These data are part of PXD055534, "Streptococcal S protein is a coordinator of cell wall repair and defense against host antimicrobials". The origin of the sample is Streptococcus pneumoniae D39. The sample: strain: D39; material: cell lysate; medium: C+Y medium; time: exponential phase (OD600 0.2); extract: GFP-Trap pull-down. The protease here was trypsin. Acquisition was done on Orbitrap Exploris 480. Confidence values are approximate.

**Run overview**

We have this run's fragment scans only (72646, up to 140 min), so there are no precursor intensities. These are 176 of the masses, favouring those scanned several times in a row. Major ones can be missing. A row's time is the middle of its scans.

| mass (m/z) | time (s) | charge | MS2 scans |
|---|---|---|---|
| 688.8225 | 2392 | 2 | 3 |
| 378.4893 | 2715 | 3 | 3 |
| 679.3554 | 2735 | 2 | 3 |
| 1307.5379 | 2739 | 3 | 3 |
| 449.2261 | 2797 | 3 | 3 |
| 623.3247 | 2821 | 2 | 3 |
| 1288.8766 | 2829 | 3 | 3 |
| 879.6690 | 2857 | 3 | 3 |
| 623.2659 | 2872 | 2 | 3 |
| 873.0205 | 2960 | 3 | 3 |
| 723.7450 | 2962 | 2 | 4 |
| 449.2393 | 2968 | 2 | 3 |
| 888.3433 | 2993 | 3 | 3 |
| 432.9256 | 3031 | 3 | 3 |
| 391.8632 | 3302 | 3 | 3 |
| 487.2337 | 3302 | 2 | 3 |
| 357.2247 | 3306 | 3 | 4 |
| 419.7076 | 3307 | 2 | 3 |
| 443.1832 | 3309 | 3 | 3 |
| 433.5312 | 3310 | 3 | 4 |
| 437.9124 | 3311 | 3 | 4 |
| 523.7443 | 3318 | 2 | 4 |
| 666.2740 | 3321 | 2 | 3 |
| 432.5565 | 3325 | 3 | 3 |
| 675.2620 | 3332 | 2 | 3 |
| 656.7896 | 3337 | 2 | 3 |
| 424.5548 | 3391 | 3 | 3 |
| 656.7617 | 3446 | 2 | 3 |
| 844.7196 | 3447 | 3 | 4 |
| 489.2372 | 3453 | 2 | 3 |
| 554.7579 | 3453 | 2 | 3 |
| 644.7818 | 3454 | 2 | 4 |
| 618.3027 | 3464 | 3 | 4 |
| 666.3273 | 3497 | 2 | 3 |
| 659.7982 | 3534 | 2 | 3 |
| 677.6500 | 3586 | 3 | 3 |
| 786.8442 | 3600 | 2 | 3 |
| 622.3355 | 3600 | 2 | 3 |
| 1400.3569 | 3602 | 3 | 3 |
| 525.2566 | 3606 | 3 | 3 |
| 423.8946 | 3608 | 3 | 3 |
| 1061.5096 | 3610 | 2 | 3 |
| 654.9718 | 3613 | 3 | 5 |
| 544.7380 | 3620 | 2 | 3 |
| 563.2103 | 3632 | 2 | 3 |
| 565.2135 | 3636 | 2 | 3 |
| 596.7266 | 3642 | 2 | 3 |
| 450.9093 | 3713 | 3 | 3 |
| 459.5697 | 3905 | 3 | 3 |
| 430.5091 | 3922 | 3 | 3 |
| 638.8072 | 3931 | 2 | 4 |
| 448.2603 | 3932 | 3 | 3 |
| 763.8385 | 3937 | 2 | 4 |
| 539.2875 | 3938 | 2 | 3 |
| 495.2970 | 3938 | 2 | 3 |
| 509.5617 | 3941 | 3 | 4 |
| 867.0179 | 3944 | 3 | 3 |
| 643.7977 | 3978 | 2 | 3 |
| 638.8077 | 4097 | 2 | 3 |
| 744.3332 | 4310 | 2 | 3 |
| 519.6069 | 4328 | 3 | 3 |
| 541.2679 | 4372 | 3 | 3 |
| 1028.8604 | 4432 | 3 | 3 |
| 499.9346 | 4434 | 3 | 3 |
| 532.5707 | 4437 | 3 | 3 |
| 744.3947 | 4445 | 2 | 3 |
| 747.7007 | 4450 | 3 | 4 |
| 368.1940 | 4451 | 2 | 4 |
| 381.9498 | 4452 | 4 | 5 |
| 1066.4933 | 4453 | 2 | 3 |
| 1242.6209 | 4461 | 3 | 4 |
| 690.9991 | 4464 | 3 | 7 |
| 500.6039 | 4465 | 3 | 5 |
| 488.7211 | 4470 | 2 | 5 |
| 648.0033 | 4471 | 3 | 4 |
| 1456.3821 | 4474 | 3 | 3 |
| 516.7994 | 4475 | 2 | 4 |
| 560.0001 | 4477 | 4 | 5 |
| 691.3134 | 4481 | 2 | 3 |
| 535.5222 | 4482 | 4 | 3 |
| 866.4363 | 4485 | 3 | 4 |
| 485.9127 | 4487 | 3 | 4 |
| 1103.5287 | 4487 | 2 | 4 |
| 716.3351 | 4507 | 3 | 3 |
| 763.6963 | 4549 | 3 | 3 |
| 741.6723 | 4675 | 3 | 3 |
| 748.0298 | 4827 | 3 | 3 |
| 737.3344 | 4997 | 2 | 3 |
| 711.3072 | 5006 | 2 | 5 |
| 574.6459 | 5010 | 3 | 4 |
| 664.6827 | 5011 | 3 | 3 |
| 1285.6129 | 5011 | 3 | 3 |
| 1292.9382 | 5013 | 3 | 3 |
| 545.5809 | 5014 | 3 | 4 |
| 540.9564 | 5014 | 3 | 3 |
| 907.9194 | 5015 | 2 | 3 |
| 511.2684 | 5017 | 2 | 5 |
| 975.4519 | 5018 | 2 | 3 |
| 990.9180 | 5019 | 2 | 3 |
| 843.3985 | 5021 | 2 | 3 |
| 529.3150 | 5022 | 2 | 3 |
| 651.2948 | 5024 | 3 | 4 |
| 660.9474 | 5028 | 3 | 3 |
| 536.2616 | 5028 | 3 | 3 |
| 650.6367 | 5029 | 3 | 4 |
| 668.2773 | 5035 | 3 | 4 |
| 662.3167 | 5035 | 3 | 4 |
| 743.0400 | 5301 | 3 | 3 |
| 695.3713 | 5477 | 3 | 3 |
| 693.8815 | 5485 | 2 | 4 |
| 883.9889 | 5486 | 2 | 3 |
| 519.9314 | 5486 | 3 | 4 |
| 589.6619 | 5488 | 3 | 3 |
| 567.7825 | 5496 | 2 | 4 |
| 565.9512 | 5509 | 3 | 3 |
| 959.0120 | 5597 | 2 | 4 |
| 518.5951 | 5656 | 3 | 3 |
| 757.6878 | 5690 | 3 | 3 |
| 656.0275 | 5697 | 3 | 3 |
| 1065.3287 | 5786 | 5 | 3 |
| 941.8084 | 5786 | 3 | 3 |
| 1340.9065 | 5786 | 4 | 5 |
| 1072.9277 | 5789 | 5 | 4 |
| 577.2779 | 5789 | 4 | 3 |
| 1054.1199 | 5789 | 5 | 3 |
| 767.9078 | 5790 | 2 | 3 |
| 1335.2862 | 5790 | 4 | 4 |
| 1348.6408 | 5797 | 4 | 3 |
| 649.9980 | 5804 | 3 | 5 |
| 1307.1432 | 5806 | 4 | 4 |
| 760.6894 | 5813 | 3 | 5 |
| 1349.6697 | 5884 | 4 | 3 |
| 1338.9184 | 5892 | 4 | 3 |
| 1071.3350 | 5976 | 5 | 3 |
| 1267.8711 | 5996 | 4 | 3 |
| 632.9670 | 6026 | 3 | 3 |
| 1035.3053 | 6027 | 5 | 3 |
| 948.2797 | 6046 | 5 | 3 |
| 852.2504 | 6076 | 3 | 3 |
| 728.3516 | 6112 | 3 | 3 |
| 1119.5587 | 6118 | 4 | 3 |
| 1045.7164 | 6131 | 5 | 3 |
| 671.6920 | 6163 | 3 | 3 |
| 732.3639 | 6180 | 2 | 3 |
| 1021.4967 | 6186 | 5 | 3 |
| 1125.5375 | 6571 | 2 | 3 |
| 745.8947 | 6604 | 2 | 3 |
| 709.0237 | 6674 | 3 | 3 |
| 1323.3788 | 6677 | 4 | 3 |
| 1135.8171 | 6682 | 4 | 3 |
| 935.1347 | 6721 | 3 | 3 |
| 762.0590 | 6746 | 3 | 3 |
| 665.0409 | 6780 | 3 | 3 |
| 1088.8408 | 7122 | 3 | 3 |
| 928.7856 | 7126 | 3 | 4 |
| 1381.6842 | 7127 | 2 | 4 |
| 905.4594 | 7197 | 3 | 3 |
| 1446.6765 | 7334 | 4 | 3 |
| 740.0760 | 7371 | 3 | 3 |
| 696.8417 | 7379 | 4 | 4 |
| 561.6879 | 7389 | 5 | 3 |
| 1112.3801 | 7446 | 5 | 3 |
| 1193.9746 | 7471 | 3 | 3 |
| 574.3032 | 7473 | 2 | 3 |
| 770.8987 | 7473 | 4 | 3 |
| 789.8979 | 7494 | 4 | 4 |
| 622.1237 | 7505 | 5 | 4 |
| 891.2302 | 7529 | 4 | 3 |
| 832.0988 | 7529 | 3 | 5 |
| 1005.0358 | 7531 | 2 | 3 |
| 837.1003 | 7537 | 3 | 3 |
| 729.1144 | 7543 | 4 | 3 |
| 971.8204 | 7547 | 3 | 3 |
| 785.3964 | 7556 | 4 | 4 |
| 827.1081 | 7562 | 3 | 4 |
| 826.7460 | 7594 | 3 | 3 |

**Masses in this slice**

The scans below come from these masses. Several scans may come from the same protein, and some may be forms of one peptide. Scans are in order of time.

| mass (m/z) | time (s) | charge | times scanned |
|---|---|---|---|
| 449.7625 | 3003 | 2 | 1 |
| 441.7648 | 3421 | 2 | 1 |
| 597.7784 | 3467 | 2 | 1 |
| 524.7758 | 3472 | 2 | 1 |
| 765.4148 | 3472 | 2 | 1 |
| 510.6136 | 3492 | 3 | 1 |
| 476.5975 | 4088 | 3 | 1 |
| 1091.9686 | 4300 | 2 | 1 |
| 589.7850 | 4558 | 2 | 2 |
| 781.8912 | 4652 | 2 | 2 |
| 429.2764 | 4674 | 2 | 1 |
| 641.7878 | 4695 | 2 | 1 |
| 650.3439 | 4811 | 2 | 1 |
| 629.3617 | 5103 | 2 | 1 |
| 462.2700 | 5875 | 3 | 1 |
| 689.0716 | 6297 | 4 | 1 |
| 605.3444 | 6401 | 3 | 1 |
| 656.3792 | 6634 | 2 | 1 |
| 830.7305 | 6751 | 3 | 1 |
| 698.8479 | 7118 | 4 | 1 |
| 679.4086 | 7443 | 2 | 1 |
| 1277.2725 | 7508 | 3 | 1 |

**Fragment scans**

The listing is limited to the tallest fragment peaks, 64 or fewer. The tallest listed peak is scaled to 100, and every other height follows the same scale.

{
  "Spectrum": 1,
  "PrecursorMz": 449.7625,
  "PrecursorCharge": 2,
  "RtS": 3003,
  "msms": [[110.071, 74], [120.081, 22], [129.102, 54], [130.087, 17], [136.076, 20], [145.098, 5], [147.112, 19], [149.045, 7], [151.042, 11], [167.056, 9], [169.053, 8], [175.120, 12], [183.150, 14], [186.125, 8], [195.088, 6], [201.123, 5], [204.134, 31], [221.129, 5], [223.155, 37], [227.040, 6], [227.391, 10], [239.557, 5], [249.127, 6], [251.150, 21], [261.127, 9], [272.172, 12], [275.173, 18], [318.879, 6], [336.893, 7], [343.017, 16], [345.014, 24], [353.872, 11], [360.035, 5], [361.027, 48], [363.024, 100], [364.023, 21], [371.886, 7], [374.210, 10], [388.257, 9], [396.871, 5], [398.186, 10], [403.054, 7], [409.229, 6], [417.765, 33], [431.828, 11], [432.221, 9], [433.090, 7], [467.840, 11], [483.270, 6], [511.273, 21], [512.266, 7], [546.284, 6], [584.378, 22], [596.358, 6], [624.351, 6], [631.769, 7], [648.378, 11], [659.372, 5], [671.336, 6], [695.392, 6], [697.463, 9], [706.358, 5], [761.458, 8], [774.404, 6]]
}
Ion assignments: 147.112 y1; 204.134 y2; 275.173 y3; 388.257 y4; 648.378 y6; 761.458 y7; 251.150 b2; 398.186 b3; 511.273 b4; 624.351 b5; 695.392 b6; 129.102 y1-H2O; 130.087 y1-NH3; 186.125 y2-H2O; 584.378 y6-CH4SO; 697.463 y7-CH4SO; 223.155 a2; 596.358 a5; 417.765 parent-CH4SO++; 374.210 internal-IM(+15.99)I; 110.071 imm. H
Sequences that fit:
* HIM(+15.99)IIAGK | 99%
From: FeS assembly protein SufD (sufD, A0A0H2ZMP6)

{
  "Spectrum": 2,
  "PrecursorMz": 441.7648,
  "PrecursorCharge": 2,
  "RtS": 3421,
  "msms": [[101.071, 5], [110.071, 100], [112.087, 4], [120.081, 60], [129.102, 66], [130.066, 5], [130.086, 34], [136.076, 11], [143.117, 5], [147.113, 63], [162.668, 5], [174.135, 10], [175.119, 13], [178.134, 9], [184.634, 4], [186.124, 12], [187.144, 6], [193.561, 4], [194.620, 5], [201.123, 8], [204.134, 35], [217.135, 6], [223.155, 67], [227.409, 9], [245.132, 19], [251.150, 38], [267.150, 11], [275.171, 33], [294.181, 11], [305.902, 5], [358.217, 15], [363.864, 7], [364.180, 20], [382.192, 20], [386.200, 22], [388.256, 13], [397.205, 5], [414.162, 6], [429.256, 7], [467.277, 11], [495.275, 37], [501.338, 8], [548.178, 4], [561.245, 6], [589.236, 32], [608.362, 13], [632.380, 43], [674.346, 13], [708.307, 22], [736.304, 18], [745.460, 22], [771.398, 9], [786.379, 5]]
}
Relative to scan 1, the neutral mass is about 16.00 Da lighter. Recurring here: that scan's b2, y1, y2, y3 and y4. Shifted by that mass: that scan's b3 to 382.192, b4 to 495.275, b5 to 608.362, y6 to 632.380, y7 to 745.460.
Ion assignments: 147.113 y1; 204.134 y2; 275.171 y3; 388.256 y4; 501.338 y5; 632.380 y6; 745.460 y7; 251.150 b2; 382.192 b3; 495.275 b4; 608.362 b5; 129.102 y1-H2O; 130.086 y1-NH3; 186.124 y2-H2O; 364.180 b3-H2O; 223.155 a2; 467.277 a4; 217.135 internal-IM-CO; 245.132 internal-IM; 358.217 internal-IMI; 110.071 imm. H
Sequences that fit:
* HIMIIAGK | 99%
From: FeS assembly protein SufD (sufD, A0A0H2ZMP6)

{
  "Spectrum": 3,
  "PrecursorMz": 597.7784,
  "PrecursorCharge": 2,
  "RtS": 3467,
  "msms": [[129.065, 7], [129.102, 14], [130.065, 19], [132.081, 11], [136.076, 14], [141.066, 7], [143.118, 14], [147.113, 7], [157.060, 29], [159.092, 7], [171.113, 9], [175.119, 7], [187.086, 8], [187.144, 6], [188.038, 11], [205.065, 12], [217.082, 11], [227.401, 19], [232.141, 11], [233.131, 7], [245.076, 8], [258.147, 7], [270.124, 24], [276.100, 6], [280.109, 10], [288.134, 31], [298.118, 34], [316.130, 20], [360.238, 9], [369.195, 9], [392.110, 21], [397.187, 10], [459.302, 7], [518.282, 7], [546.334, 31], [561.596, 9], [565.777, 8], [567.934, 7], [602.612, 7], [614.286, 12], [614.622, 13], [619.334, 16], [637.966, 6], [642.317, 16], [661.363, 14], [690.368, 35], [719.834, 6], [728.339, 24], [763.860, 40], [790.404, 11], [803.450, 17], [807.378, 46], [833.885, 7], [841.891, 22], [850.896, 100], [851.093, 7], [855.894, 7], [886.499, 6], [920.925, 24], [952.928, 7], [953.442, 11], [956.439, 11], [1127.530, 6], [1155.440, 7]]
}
Ion assignments: 147.113 y1; 518.282 y4; 619.334 y5; 690.368 y6; 803.450 y7; 245.076 b2; 392.110 b3; 129.102 y1-H2O; 258.147 y2-H2O; 217.082 a2
Sequences that fit:
* DEM(+15.99)IATIEEK | 90%
From: FeS assembly protein SufD (sufD, A0A0H2ZMP6)

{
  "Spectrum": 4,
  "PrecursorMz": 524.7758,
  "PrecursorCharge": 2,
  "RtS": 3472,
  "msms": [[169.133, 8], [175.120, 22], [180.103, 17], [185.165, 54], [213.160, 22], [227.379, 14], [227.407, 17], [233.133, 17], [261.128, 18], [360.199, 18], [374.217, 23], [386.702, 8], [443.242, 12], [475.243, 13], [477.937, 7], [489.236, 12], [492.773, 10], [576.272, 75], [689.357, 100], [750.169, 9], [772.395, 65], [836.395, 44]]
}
Ion assignments: 175.120 y1; 374.217 y3; 489.236 y4; 576.272 y5; 689.357 y6; 836.395 y7; 475.243 y8++; 213.160 b2; 360.199 b3; 772.395 y7-CH4SO; 443.242 y8-CH4SO++; 185.165 a2; 233.133 internal-LM(+15.99)-CO; 261.128 internal-LM(+15.99)
Sequences that fit:
* VLM(+15.99)LSDQAR | 99%
From: FeS assembly protein SufD (sufD, A0A0H2ZMP6)

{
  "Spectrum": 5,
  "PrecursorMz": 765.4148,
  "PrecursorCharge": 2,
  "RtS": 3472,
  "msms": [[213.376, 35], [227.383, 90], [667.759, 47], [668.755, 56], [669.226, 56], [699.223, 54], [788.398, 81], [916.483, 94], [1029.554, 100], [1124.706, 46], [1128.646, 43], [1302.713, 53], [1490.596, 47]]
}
Ion assignments: 788.398 y7; 916.483 y8; 1128.646 y10; 1302.713 y12
Sequences that fit:
* LNSSVIKEDNAAIR | 90%
From: Large ribosomal subunit protein uL30 (rpmD, Q04ML8)

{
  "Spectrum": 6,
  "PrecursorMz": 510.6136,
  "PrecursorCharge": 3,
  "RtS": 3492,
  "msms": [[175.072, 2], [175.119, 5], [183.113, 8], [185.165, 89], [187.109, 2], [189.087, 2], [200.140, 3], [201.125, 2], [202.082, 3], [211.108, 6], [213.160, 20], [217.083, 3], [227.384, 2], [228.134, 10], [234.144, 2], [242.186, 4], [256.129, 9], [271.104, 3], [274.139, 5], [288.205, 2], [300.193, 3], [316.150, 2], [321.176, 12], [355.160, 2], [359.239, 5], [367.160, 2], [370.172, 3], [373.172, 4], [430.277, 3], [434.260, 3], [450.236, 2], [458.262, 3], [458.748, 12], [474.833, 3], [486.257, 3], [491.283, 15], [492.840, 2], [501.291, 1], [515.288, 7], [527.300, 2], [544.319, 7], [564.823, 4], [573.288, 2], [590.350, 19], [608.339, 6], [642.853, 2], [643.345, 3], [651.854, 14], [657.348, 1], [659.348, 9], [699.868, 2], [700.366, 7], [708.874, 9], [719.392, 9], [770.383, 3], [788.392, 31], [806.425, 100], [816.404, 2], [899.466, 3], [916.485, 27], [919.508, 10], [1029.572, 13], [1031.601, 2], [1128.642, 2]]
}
The same neutral mass as scan 5, at another charge and at about the same time. Shared peaks include that scan's y7, y8 and y10.
Ion assignments: 175.119 y1; 288.205 y2; 359.239 y3; 430.277 y4; 544.319 y5; 659.348 y6; 788.392 y7; 916.485 y8; 458.748 y8++; 1029.572 y9; 515.288 y9++; 1128.642 y10; 564.823 y10++; 608.339 y11++; 651.854 y12++; 708.874 y13++; 228.134 b2; 527.300 y5-NH3; 321.176 y6-H2O++; 770.383 y7-H2O; 899.466 y8-NH3; 450.236 y8-NH3++; 642.853 y12-H2O++; 643.345 y12-NH3++; 699.868 y13-H2O++; 700.366 y13-NH3++; 211.108 b2-NH3; 200.140 a2; 256.129 internal-SSV-H2O; 274.139 internal-SSV; 300.193 internal-SVI; 355.160 internal-KED-H2O; 373.172 internal-KED; 486.257 internal-IKED
Sequences that fit:
* LNSSVIKEDNAAIR | 99%
From: Large ribosomal subunit protein uL30 (rpmD, Q04ML8)

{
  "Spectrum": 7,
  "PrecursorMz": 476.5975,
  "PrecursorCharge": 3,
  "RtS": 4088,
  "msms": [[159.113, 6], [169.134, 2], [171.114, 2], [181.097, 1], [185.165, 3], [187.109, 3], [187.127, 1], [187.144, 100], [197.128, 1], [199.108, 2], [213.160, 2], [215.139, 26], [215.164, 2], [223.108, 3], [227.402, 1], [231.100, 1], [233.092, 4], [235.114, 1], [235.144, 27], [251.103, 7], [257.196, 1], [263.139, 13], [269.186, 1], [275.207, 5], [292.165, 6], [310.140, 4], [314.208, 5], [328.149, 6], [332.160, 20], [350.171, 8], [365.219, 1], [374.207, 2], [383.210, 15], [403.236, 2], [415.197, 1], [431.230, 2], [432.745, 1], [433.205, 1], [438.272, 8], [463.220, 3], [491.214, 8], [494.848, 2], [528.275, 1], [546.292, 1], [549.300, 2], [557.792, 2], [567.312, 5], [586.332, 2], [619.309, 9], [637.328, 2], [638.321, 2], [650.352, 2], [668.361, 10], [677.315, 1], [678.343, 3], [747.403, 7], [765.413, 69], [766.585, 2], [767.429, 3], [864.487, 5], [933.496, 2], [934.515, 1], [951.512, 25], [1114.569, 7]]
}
Ion assignments: 275.207 y2; 438.272 y3; 567.312 y4; 668.361 y5; 765.413 y6; 383.210 y6++; 864.487 y7; 432.745 y7++; 951.512 y8; 1114.569 y9; 557.792 y9++; 215.139 b2; 314.208 b3; 257.196 y2-H2O; 549.300 y4-H2O; 650.352 y5-H2O; 747.403 y6-H2O; 374.207 y6-H2O++; 933.496 y8-H2O; 197.128 b2-H2O; 546.292 b5-H2O; 187.144 a2; 159.113 internal-SV-CO; 171.114 internal-PT-CO; 181.097 internal-PT-H2O; 185.165 internal-IV-CO; 187.109 internal-SV; 199.108 internal-PT; 213.160 internal-IV; 223.108 internal-YS-CO; 231.100 internal-TE; 233.092 internal-YS-H2O; 235.144 internal-VY-CO; 251.103 internal-YS; 263.139 internal-VY; 292.165 internal-YK; 310.140 internal-PTE-H2O; 328.149 internal-PTE; 332.160 internal-VYS-H2O; 350.171 internal-VYS; 491.214 internal-PTEY; 619.309 internal-PTEYK
Sequences that fit:
* TIVYSVPTEYKK | 99%
From: RNA-binding protein KhpA (khpA, A0A0H2ZMB4)

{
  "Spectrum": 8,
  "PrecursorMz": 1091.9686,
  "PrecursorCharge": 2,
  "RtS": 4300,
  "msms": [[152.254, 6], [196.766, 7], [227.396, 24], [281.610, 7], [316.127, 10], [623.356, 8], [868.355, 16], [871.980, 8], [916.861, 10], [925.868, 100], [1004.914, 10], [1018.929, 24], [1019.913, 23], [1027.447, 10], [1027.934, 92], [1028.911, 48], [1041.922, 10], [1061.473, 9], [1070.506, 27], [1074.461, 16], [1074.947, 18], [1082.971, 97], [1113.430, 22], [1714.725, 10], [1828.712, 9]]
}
Ion assignments: no ion series assigned
Sequences that fit: unassigned

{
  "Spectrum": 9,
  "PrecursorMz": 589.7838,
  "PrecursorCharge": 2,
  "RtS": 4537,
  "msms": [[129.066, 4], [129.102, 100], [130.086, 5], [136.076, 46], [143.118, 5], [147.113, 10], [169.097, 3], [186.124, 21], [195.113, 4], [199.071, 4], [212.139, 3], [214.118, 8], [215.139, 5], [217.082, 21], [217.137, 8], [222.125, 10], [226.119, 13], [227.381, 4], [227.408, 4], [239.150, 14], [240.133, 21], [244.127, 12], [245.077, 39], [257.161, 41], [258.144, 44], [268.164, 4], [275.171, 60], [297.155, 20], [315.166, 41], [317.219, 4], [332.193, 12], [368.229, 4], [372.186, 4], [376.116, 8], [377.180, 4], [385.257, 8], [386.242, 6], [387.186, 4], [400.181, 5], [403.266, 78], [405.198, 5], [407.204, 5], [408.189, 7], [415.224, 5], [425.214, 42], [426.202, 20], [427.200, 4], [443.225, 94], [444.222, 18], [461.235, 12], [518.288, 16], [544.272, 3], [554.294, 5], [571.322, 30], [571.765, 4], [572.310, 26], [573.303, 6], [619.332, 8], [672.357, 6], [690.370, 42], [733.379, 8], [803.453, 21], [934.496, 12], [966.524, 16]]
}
Relative to scan 3, the neutral mass is about 15.99 Da lighter. The peaks in common include scan 3's b2, y1, y4, y5, y6 and y7. Moved by the same mass: that scan's b3 to 376.116.
Ion assignments: 147.113 y1; 405.198 y3; 518.288 y4; 619.332 y5; 690.370 y6; 803.453 y7; 934.496 y8; 245.077 b2; 376.116 b3; 129.102 y1-H2O; 130.086 y1-NH3; 258.144 y2-H2O; 387.186 y3-H2O; 672.357 y6-H2O; 217.082 a2
Sequences that fit:
* DEMIATIEEK | 99%
From: FeS assembly protein SufD (sufD, A0A0H2ZMP6)

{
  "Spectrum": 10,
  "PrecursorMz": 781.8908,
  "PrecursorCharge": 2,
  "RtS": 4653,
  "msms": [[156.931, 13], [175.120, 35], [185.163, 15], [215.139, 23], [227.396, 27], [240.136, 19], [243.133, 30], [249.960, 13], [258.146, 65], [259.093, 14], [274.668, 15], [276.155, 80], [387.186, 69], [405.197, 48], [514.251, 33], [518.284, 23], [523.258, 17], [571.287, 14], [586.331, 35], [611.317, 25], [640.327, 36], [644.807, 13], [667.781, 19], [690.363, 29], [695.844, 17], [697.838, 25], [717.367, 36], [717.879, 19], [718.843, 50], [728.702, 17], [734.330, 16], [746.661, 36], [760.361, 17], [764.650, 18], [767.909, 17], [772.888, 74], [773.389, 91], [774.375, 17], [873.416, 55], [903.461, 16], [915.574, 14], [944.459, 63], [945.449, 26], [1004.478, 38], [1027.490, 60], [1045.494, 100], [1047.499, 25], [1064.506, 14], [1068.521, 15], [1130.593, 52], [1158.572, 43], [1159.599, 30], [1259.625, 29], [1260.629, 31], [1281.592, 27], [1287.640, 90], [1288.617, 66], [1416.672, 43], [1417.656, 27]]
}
Against scan 9, the neutral mass is about 384.21 Da heavier. Recurring here: scan 9's y3, y4 and y6.
Ion assignments: 276.155 y2; 405.197 y3; 518.284 y4; 690.363 y6; 717.367 y12++; 873.416 b7; 944.459 b8; 1045.494 b9; 523.258 b9++; 1158.572 b10; 1287.640 b11; 1416.672 b12; 258.146 y2-H2O; 387.186 y3-H2O; 1027.490 b9-H2O; 514.251 b9-H2O++; 571.287 b10-NH3++; 1130.593 a10; 1259.625 a11; 772.888 parent-H2O++; 773.389 parent-NH3++; 215.139 internal-TI; 243.133 internal-IE; 259.093 internal-EE; 1260.629 a11 M+1
Sequences that fit:
* EVRDEMIATIEEK | 99%
From: FeS assembly protein SufD (sufD, A0A0H2ZMP6)

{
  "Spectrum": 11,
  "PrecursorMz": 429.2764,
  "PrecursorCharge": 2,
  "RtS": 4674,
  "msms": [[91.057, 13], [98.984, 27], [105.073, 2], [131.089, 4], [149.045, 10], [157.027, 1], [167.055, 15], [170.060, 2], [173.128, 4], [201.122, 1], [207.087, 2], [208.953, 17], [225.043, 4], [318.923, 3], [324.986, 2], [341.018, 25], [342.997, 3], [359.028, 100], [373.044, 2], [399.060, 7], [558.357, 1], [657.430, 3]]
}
Ion assignments: 558.357 y6; 657.430 y7; 201.122 b2; 173.128 a2
Sequences that fit:
* TVVALGLGK | 90%
From: Large ribosomal subunit protein uL30 (rpmD, Q04ML8)

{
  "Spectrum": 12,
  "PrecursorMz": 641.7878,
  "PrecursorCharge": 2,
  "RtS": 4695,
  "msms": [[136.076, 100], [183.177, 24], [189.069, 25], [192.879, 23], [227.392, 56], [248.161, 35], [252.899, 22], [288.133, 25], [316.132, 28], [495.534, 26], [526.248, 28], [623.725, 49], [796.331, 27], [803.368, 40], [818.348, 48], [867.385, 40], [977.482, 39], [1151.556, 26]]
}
Ion assignments: 248.161 y2; 526.248 y4; 818.348 y6; 189.069 b2; 136.076 imm. Y
Sequences that fit:
* MGYIEYYDTK | 90%
From: Oligopeptide transport system permease protein AmiC (amiC, P0A4M7)

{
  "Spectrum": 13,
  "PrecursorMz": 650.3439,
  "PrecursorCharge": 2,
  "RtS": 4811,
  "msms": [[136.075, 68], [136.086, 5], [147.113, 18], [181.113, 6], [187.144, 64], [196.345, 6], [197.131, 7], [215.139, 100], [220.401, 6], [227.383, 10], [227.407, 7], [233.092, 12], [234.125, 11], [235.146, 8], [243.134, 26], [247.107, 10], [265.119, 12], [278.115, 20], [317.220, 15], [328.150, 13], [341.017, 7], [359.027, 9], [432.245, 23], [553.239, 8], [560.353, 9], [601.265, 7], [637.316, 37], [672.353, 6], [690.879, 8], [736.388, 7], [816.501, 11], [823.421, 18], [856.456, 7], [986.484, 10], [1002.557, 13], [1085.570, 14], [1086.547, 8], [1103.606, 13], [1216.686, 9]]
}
Compared with scan 7, the neutral mass is about 128.10 Da lighter. Recurring here: scan 7's b2. Moved by the same mass: that scan's y2 to 147.113 (y1 here), y6 to 637.316 (y5 here), y7 to 736.388 (y6 here), y8 to 823.421 (y7 here), y9 to 986.484 (y8 here).
Ion assignments: 147.113 y1; 637.316 y5; 736.388 y6; 823.421 y7; 986.484 y8; 215.139 b2; 197.131 b2-H2O; 187.144 a2; 328.150 internal-PTE; 136.075 imm. Y
Sequences that fit:
* TIVYSVPTEYK | 99%
From: RNA-binding protein KhpA (khpA, A0A0H2ZMB4)

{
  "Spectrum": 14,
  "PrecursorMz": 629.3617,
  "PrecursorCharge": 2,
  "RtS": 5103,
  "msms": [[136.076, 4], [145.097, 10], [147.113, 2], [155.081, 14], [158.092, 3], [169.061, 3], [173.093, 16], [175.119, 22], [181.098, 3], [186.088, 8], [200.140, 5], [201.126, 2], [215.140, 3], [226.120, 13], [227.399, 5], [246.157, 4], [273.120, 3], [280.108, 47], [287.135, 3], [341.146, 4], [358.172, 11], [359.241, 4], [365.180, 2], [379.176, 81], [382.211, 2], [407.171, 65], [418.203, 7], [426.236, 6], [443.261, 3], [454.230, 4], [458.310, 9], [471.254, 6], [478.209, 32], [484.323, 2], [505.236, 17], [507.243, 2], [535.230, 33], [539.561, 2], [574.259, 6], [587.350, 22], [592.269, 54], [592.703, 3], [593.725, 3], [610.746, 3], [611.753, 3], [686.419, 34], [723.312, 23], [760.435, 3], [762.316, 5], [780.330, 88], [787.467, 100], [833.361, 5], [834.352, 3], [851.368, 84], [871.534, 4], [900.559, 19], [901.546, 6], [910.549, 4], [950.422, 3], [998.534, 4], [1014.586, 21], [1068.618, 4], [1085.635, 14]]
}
Ion assignments: 175.119 y1; 246.157 y2; 359.241 y3; 458.310 y4; 587.350 y5; 686.419 y6; 787.467 y7; 900.559 y8; 1014.586 y9; 1085.635 y10; 173.093 b2; 358.172 b4; 471.254 b5; 158.092 y1-NH3; 1068.618 y10-NH3; 155.081 b2-H2O; 226.120 b3-H2O; 341.146 b4-NH3; 454.230 b5-NH3; 145.097 a2; 443.261 a5; 287.135 internal-TAN
Sequences that fit:
* ATANITVEVIAR | 99%
From: FeS assembly protein SufD (sufD, A0A0H2ZMP6)

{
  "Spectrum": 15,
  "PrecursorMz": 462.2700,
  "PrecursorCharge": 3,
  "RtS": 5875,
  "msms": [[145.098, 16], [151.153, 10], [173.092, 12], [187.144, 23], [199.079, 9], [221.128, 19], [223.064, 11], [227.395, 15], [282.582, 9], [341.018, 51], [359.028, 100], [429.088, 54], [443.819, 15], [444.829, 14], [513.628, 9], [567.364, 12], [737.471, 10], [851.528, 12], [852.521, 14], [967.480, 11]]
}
Ion assignments: 187.144 y3++; 567.364 y5; 737.471 y7; 173.092 b2; 145.098 a2
Sequences that fit:
* ATLTFNGIGHIIK | 85%
* something unlisted | 15%
From: FeS assembly protein SufD (sufD, A0A0H2ZMP6)

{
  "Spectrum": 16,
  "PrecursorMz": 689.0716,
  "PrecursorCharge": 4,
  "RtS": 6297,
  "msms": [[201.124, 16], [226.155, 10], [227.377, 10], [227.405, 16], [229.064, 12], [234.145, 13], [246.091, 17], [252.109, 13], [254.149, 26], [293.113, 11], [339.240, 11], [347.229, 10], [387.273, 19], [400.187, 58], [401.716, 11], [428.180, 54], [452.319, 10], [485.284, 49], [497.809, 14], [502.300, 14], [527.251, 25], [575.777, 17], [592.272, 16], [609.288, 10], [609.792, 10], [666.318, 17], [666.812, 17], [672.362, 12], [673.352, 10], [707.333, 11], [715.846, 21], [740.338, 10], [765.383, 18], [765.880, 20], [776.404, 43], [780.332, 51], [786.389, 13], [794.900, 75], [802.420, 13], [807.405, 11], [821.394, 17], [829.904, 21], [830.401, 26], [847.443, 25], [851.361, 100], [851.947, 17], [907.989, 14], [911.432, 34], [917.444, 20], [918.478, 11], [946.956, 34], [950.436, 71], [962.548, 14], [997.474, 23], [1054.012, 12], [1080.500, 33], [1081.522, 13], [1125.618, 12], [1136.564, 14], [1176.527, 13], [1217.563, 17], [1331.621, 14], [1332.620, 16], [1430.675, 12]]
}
Ion assignments: 387.273 y3; 502.300 y4; 802.420 y6; 401.716 y6++; 917.444 y7; 1080.500 y8; 1217.563 y9; 609.288 y9++; 1331.621 y10; 666.318 y10++; 1430.675 y11; 715.846 y11++; 765.383 y12++; 829.904 y13++; 911.432 y14++; 946.956 y15++; 997.474 y16++; 1054.012 y17++; 246.091 b2; 707.333 y11-NH3++; 821.394 y13-NH3++; 229.064 b2-NH3; 609.792 y9++ M+1; 765.880 y12++ M+1; 830.401 y13++ M+1; 1332.620 y10 M+1
Sequences that fit:
* MNQDASLTAYEVVNHYDYHDLVR | 99%
From: Ribosomal RNA small subunit methyltransferase H (rsmH, Q04MC7)

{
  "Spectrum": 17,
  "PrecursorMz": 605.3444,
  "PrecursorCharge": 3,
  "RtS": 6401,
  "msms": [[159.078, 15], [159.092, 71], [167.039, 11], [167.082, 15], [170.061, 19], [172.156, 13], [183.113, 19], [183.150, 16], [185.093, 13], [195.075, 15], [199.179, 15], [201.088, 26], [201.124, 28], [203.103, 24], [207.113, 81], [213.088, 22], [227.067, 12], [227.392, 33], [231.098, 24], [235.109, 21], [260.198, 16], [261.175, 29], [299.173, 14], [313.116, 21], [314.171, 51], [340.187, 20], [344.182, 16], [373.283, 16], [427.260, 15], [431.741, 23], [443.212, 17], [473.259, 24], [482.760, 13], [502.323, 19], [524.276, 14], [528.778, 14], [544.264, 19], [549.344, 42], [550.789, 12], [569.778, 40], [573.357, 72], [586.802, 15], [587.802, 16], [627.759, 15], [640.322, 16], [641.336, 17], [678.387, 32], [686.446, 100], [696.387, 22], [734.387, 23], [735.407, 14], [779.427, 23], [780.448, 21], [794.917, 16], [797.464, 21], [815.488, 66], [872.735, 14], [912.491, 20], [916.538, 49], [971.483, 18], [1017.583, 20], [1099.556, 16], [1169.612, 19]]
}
Ion assignments: 260.198 y2; 373.283 y3; 502.323 y4; 573.357 y5; 686.446 y6; 815.488 y7; 916.538 y8; 1017.583 y9; 696.387 b6; 340.187 b3-NH3; 549.344 b5-H2O; 678.387 b6-H2O; 779.427 b7-H2O; 201.124 a2; 314.171 internal-ELA; 344.182 internal-IET; 443.212 internal-ELAE
Sequences that fit:
* EVKPIETTTELAEIIK | 99%
From: Ribosomal RNA small subunit methyltransferase H (rsmH, Q04MC7)

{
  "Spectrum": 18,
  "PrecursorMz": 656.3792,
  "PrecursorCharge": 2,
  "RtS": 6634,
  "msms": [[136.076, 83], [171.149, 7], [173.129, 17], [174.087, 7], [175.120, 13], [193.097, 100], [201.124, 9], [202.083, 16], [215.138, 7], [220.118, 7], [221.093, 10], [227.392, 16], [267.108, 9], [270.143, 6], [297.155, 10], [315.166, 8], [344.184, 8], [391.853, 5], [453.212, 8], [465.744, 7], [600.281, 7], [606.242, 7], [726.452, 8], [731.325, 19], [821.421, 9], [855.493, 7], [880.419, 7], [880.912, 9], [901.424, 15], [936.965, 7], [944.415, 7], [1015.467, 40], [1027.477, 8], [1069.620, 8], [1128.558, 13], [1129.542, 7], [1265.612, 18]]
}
Ion assignments: 175.120 y1; 726.452 y6; 855.493 y7; 1069.620 y9; 344.184 b3; 215.138 a2
Sequences that fit:
* IETLELPVIER | 90%
From: FeS assembly protein SufD (sufD, A0A0H2ZMP6)

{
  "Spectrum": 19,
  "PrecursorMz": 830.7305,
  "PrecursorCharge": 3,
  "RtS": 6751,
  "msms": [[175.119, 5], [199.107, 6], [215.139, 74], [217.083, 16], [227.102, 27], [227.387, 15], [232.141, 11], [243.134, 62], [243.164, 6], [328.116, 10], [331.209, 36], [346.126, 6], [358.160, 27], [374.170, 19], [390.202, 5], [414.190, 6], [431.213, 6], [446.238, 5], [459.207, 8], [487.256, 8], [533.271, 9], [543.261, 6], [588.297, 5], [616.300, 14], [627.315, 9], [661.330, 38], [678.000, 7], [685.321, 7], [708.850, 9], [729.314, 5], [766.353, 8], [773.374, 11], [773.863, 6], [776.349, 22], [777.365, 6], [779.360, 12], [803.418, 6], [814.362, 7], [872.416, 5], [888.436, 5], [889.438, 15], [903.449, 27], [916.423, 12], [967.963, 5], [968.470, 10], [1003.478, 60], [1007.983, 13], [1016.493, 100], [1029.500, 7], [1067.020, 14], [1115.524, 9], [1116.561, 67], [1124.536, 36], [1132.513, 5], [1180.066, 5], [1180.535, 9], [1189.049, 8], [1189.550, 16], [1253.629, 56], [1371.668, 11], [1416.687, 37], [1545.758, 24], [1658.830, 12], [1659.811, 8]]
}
Ion assignments: 175.119 y1; 232.141 y2; 331.209 y3; 446.238 y4; 533.271 y5; 661.330 y6; 776.349 y7; 889.438 y8; 1003.478 y9; 1116.561 y10; 1253.629 y11; 627.315 y11++; 1416.687 y12; 708.850 y12++; 1545.758 y13; 773.374 y13++; 1658.830 y14; 903.449 y15++; 967.963 y16++; 1016.493 y17++; 1067.020 y18++; 1124.536 y19++; 1189.049 y20++; 243.134 b2; 358.160 b3; 459.207 b4; 872.416 y8-NH3; 1007.983 y17-NH3++; 1115.524 y19-H2O++; 1180.066 y20-H2O++; 1180.535 y20-NH3++; 814.362 b7-H2O; 215.139 a2; 431.213 a4; 199.107 internal-TP; 217.083 internal-DT; 227.102 internal-PE; 328.116 internal-EDT-H2O; 346.126 internal-EDT; 374.170 internal-PEF; 390.202 internal-EFL; 487.256 internal-PEFL; 543.261 internal-LEYH; 616.300 internal-PEFLE; 779.360 internal-PEFLEY; 968.470 y16++ M+1; 1189.550 y20++ M+1
Sequences that fit:
* IEDTPEFLEYHLNLDQSDVGR | 99%
From: RNA-binding protein KhpA (khpA, A0A0H2ZMB4)

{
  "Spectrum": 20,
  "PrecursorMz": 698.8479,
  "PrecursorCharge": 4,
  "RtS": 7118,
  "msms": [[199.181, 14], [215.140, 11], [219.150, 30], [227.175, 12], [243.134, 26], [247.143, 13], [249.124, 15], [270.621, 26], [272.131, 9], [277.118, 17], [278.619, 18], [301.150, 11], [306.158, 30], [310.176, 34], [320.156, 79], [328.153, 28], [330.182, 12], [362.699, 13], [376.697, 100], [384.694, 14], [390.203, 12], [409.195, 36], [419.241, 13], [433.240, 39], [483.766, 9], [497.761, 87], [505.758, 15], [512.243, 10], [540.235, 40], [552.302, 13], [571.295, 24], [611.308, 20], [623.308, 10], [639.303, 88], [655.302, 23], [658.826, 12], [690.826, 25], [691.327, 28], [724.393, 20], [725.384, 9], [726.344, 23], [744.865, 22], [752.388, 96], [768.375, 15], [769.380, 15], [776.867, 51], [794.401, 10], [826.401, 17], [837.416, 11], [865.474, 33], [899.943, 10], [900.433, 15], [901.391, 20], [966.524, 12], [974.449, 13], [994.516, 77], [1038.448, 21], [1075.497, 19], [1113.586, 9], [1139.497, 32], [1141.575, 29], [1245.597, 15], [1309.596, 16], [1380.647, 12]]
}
Ion assignments: 310.176 y2; 552.302 y4; 901.391 y7; 1038.448 y8; 1139.497 y9; 1309.596 y11; 655.302 y11++; 1380.647 y12; 690.826 y12++; 726.344 y13++; 776.867 y14++; 826.401 y15++; 899.943 y16++; 272.131 b2; 409.195 b3; 540.235 b4; 270.621 b4++; 639.303 b5; 320.156 b5++; 752.388 b6; 376.697 b6++; 865.474 b7; 433.240 b7++; 994.516 b8; 497.761 b8++; 1141.575 b9; 571.295 b9++; 623.308 y11-CH4SO++; 658.826 y12-CH4SO++; 744.865 y14-CH4SO++; 794.401 y15-CH4SO++; 512.243 a4; 611.308 a5; 724.393 a6; 966.524 a8; 1113.586 a9; 199.181 internal-LL-CO; 215.140 internal-IT; 219.150 internal-FV-CO; 227.175 internal-LL; 243.134 internal-LE; 247.143 internal-FV; 249.124 internal-EF-CO; 277.118 internal-EF; 301.150 internal-TAAG; 390.203 internal-LEF; 691.327 y12++ M+1
Sequences that fit:
* RDHMVLLEFVTAAGITHSM(+15.99)DELYK | 75%
* something unlisted | 25%

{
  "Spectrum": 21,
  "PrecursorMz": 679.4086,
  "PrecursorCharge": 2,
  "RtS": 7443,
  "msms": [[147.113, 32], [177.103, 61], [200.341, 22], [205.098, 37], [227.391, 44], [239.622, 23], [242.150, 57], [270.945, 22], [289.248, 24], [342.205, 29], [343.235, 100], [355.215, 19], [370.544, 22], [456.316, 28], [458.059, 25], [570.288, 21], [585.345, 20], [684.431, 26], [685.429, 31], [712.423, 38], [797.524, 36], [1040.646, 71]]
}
Ion assignments: 147.113 y1; 343.235 y3; 456.316 y4; 684.431 y6; 797.524 y7; 1040.646 y10; 205.098 b2; 177.103 a2; 342.205 internal-IVE
Sequences that fit:
* GFLGSVIVEIPVK | 99%
From: FeS assembly protein SufD (sufD, A0A0H2ZMP6)

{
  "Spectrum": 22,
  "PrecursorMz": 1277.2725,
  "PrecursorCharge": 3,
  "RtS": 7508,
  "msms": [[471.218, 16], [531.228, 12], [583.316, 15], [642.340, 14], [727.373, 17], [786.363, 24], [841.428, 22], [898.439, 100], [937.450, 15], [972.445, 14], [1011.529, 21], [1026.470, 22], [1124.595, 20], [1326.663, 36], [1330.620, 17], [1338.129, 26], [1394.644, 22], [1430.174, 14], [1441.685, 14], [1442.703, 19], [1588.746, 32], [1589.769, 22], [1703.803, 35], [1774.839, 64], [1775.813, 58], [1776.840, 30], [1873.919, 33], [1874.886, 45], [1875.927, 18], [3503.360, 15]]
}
Ion assignments: 583.316 y5; 727.373 y7; 841.428 y8; 898.439 y9; 1011.529 y10; 1124.595 y11; 1326.663 y13; 1441.685 y14; 1588.746 y15; 1703.803 y16; 1774.839 y17; 1873.919 y18; 937.450 y18++; 471.218 b5; 786.363 b8; 972.445 b9; 1026.470 b10-NH3
Sequences that fit:
* LGNDASIDWAIGVMNEGNVVADFDSDLIGNGSHADLK | 90%
From: FeS assembly protein SufD (sufD, A0A0H2ZMP6)

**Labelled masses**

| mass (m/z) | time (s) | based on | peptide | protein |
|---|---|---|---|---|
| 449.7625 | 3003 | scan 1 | HIM(+15.99)IIAGK | sufD |
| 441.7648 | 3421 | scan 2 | HIMIIAGK | sufD |
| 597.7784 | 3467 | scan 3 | DEM(+15.99)IATIEEK | sufD |
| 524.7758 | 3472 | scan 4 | VLM(+15.99)LSDQAR | sufD |
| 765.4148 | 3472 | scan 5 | LNSSVIKEDNAAIR | rpmD |
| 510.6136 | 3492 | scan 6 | LNSSVIKEDNAAIR | rpmD |
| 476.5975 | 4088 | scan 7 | TIVYSVPTEYKK | khpA |
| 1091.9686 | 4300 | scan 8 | unknown | - |
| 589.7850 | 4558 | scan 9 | DEMIATIEEK | sufD |
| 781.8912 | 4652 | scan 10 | EVRDEMIATIEEK | sufD |
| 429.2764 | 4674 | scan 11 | TVVALGLGK | rpmD |
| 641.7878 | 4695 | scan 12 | MGYIEYYDTK | amiC |
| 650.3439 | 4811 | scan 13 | TIVYSVPTEYK | khpA |
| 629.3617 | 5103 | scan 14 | ATANITVEVIAR | sufD |
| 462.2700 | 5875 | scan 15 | ATLTFNGIGHIIK | sufD |
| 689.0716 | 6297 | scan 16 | MNQDASLTAYEVVNHYDYHDLVR | rsmH |
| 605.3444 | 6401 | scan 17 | EVKPIETTTELAEIIK | rsmH |
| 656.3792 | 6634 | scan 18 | IETLELPVIER | sufD |
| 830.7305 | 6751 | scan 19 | IEDTPEFLEYHLNLDQSDVGR | khpA |
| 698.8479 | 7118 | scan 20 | RDHMVLLEFVTAAGITHSM(+15.99)DELYK (uncertain) | - |
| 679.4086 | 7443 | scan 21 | GFLGSVIVEIPVK | sufD |
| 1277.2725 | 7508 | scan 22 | LGNDASIDWAIGVMNEGNVVADFDSDLIGNGSHADLK | sufD |

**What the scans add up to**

- Scans 1, 2, 3, 4, 9, 10, 14, 15, 18, 21 and 22: 9 peptides of FeS assembly protein SufD (sufD, A0A0H2ZMP6). These scans cover residues 30-40, 169-176, 196-207, 234-270, 308-320, 333-341 and 391-416 of its 420 residues.
- Scans 5, 6 and 11: 2 peptides of Large ribosomal subunit protein uL30 (rpmD, Q04ML8). These scans cover residues 22-44 of its 60 residues.
- Scans 7, 13 and 19: 3 peptides of RNA-binding protein KhpA (khpA, A0A0H2ZMB4). These scans cover residues 26-46 and 60-71 of its 79 residues.
- Scans 16 and 17: 2 peptides of Ribosomal RNA small subunit methyltransferase H (rsmH, Q04MC7). These scans cover residues 132-154 and 177-192 of its 316 residues.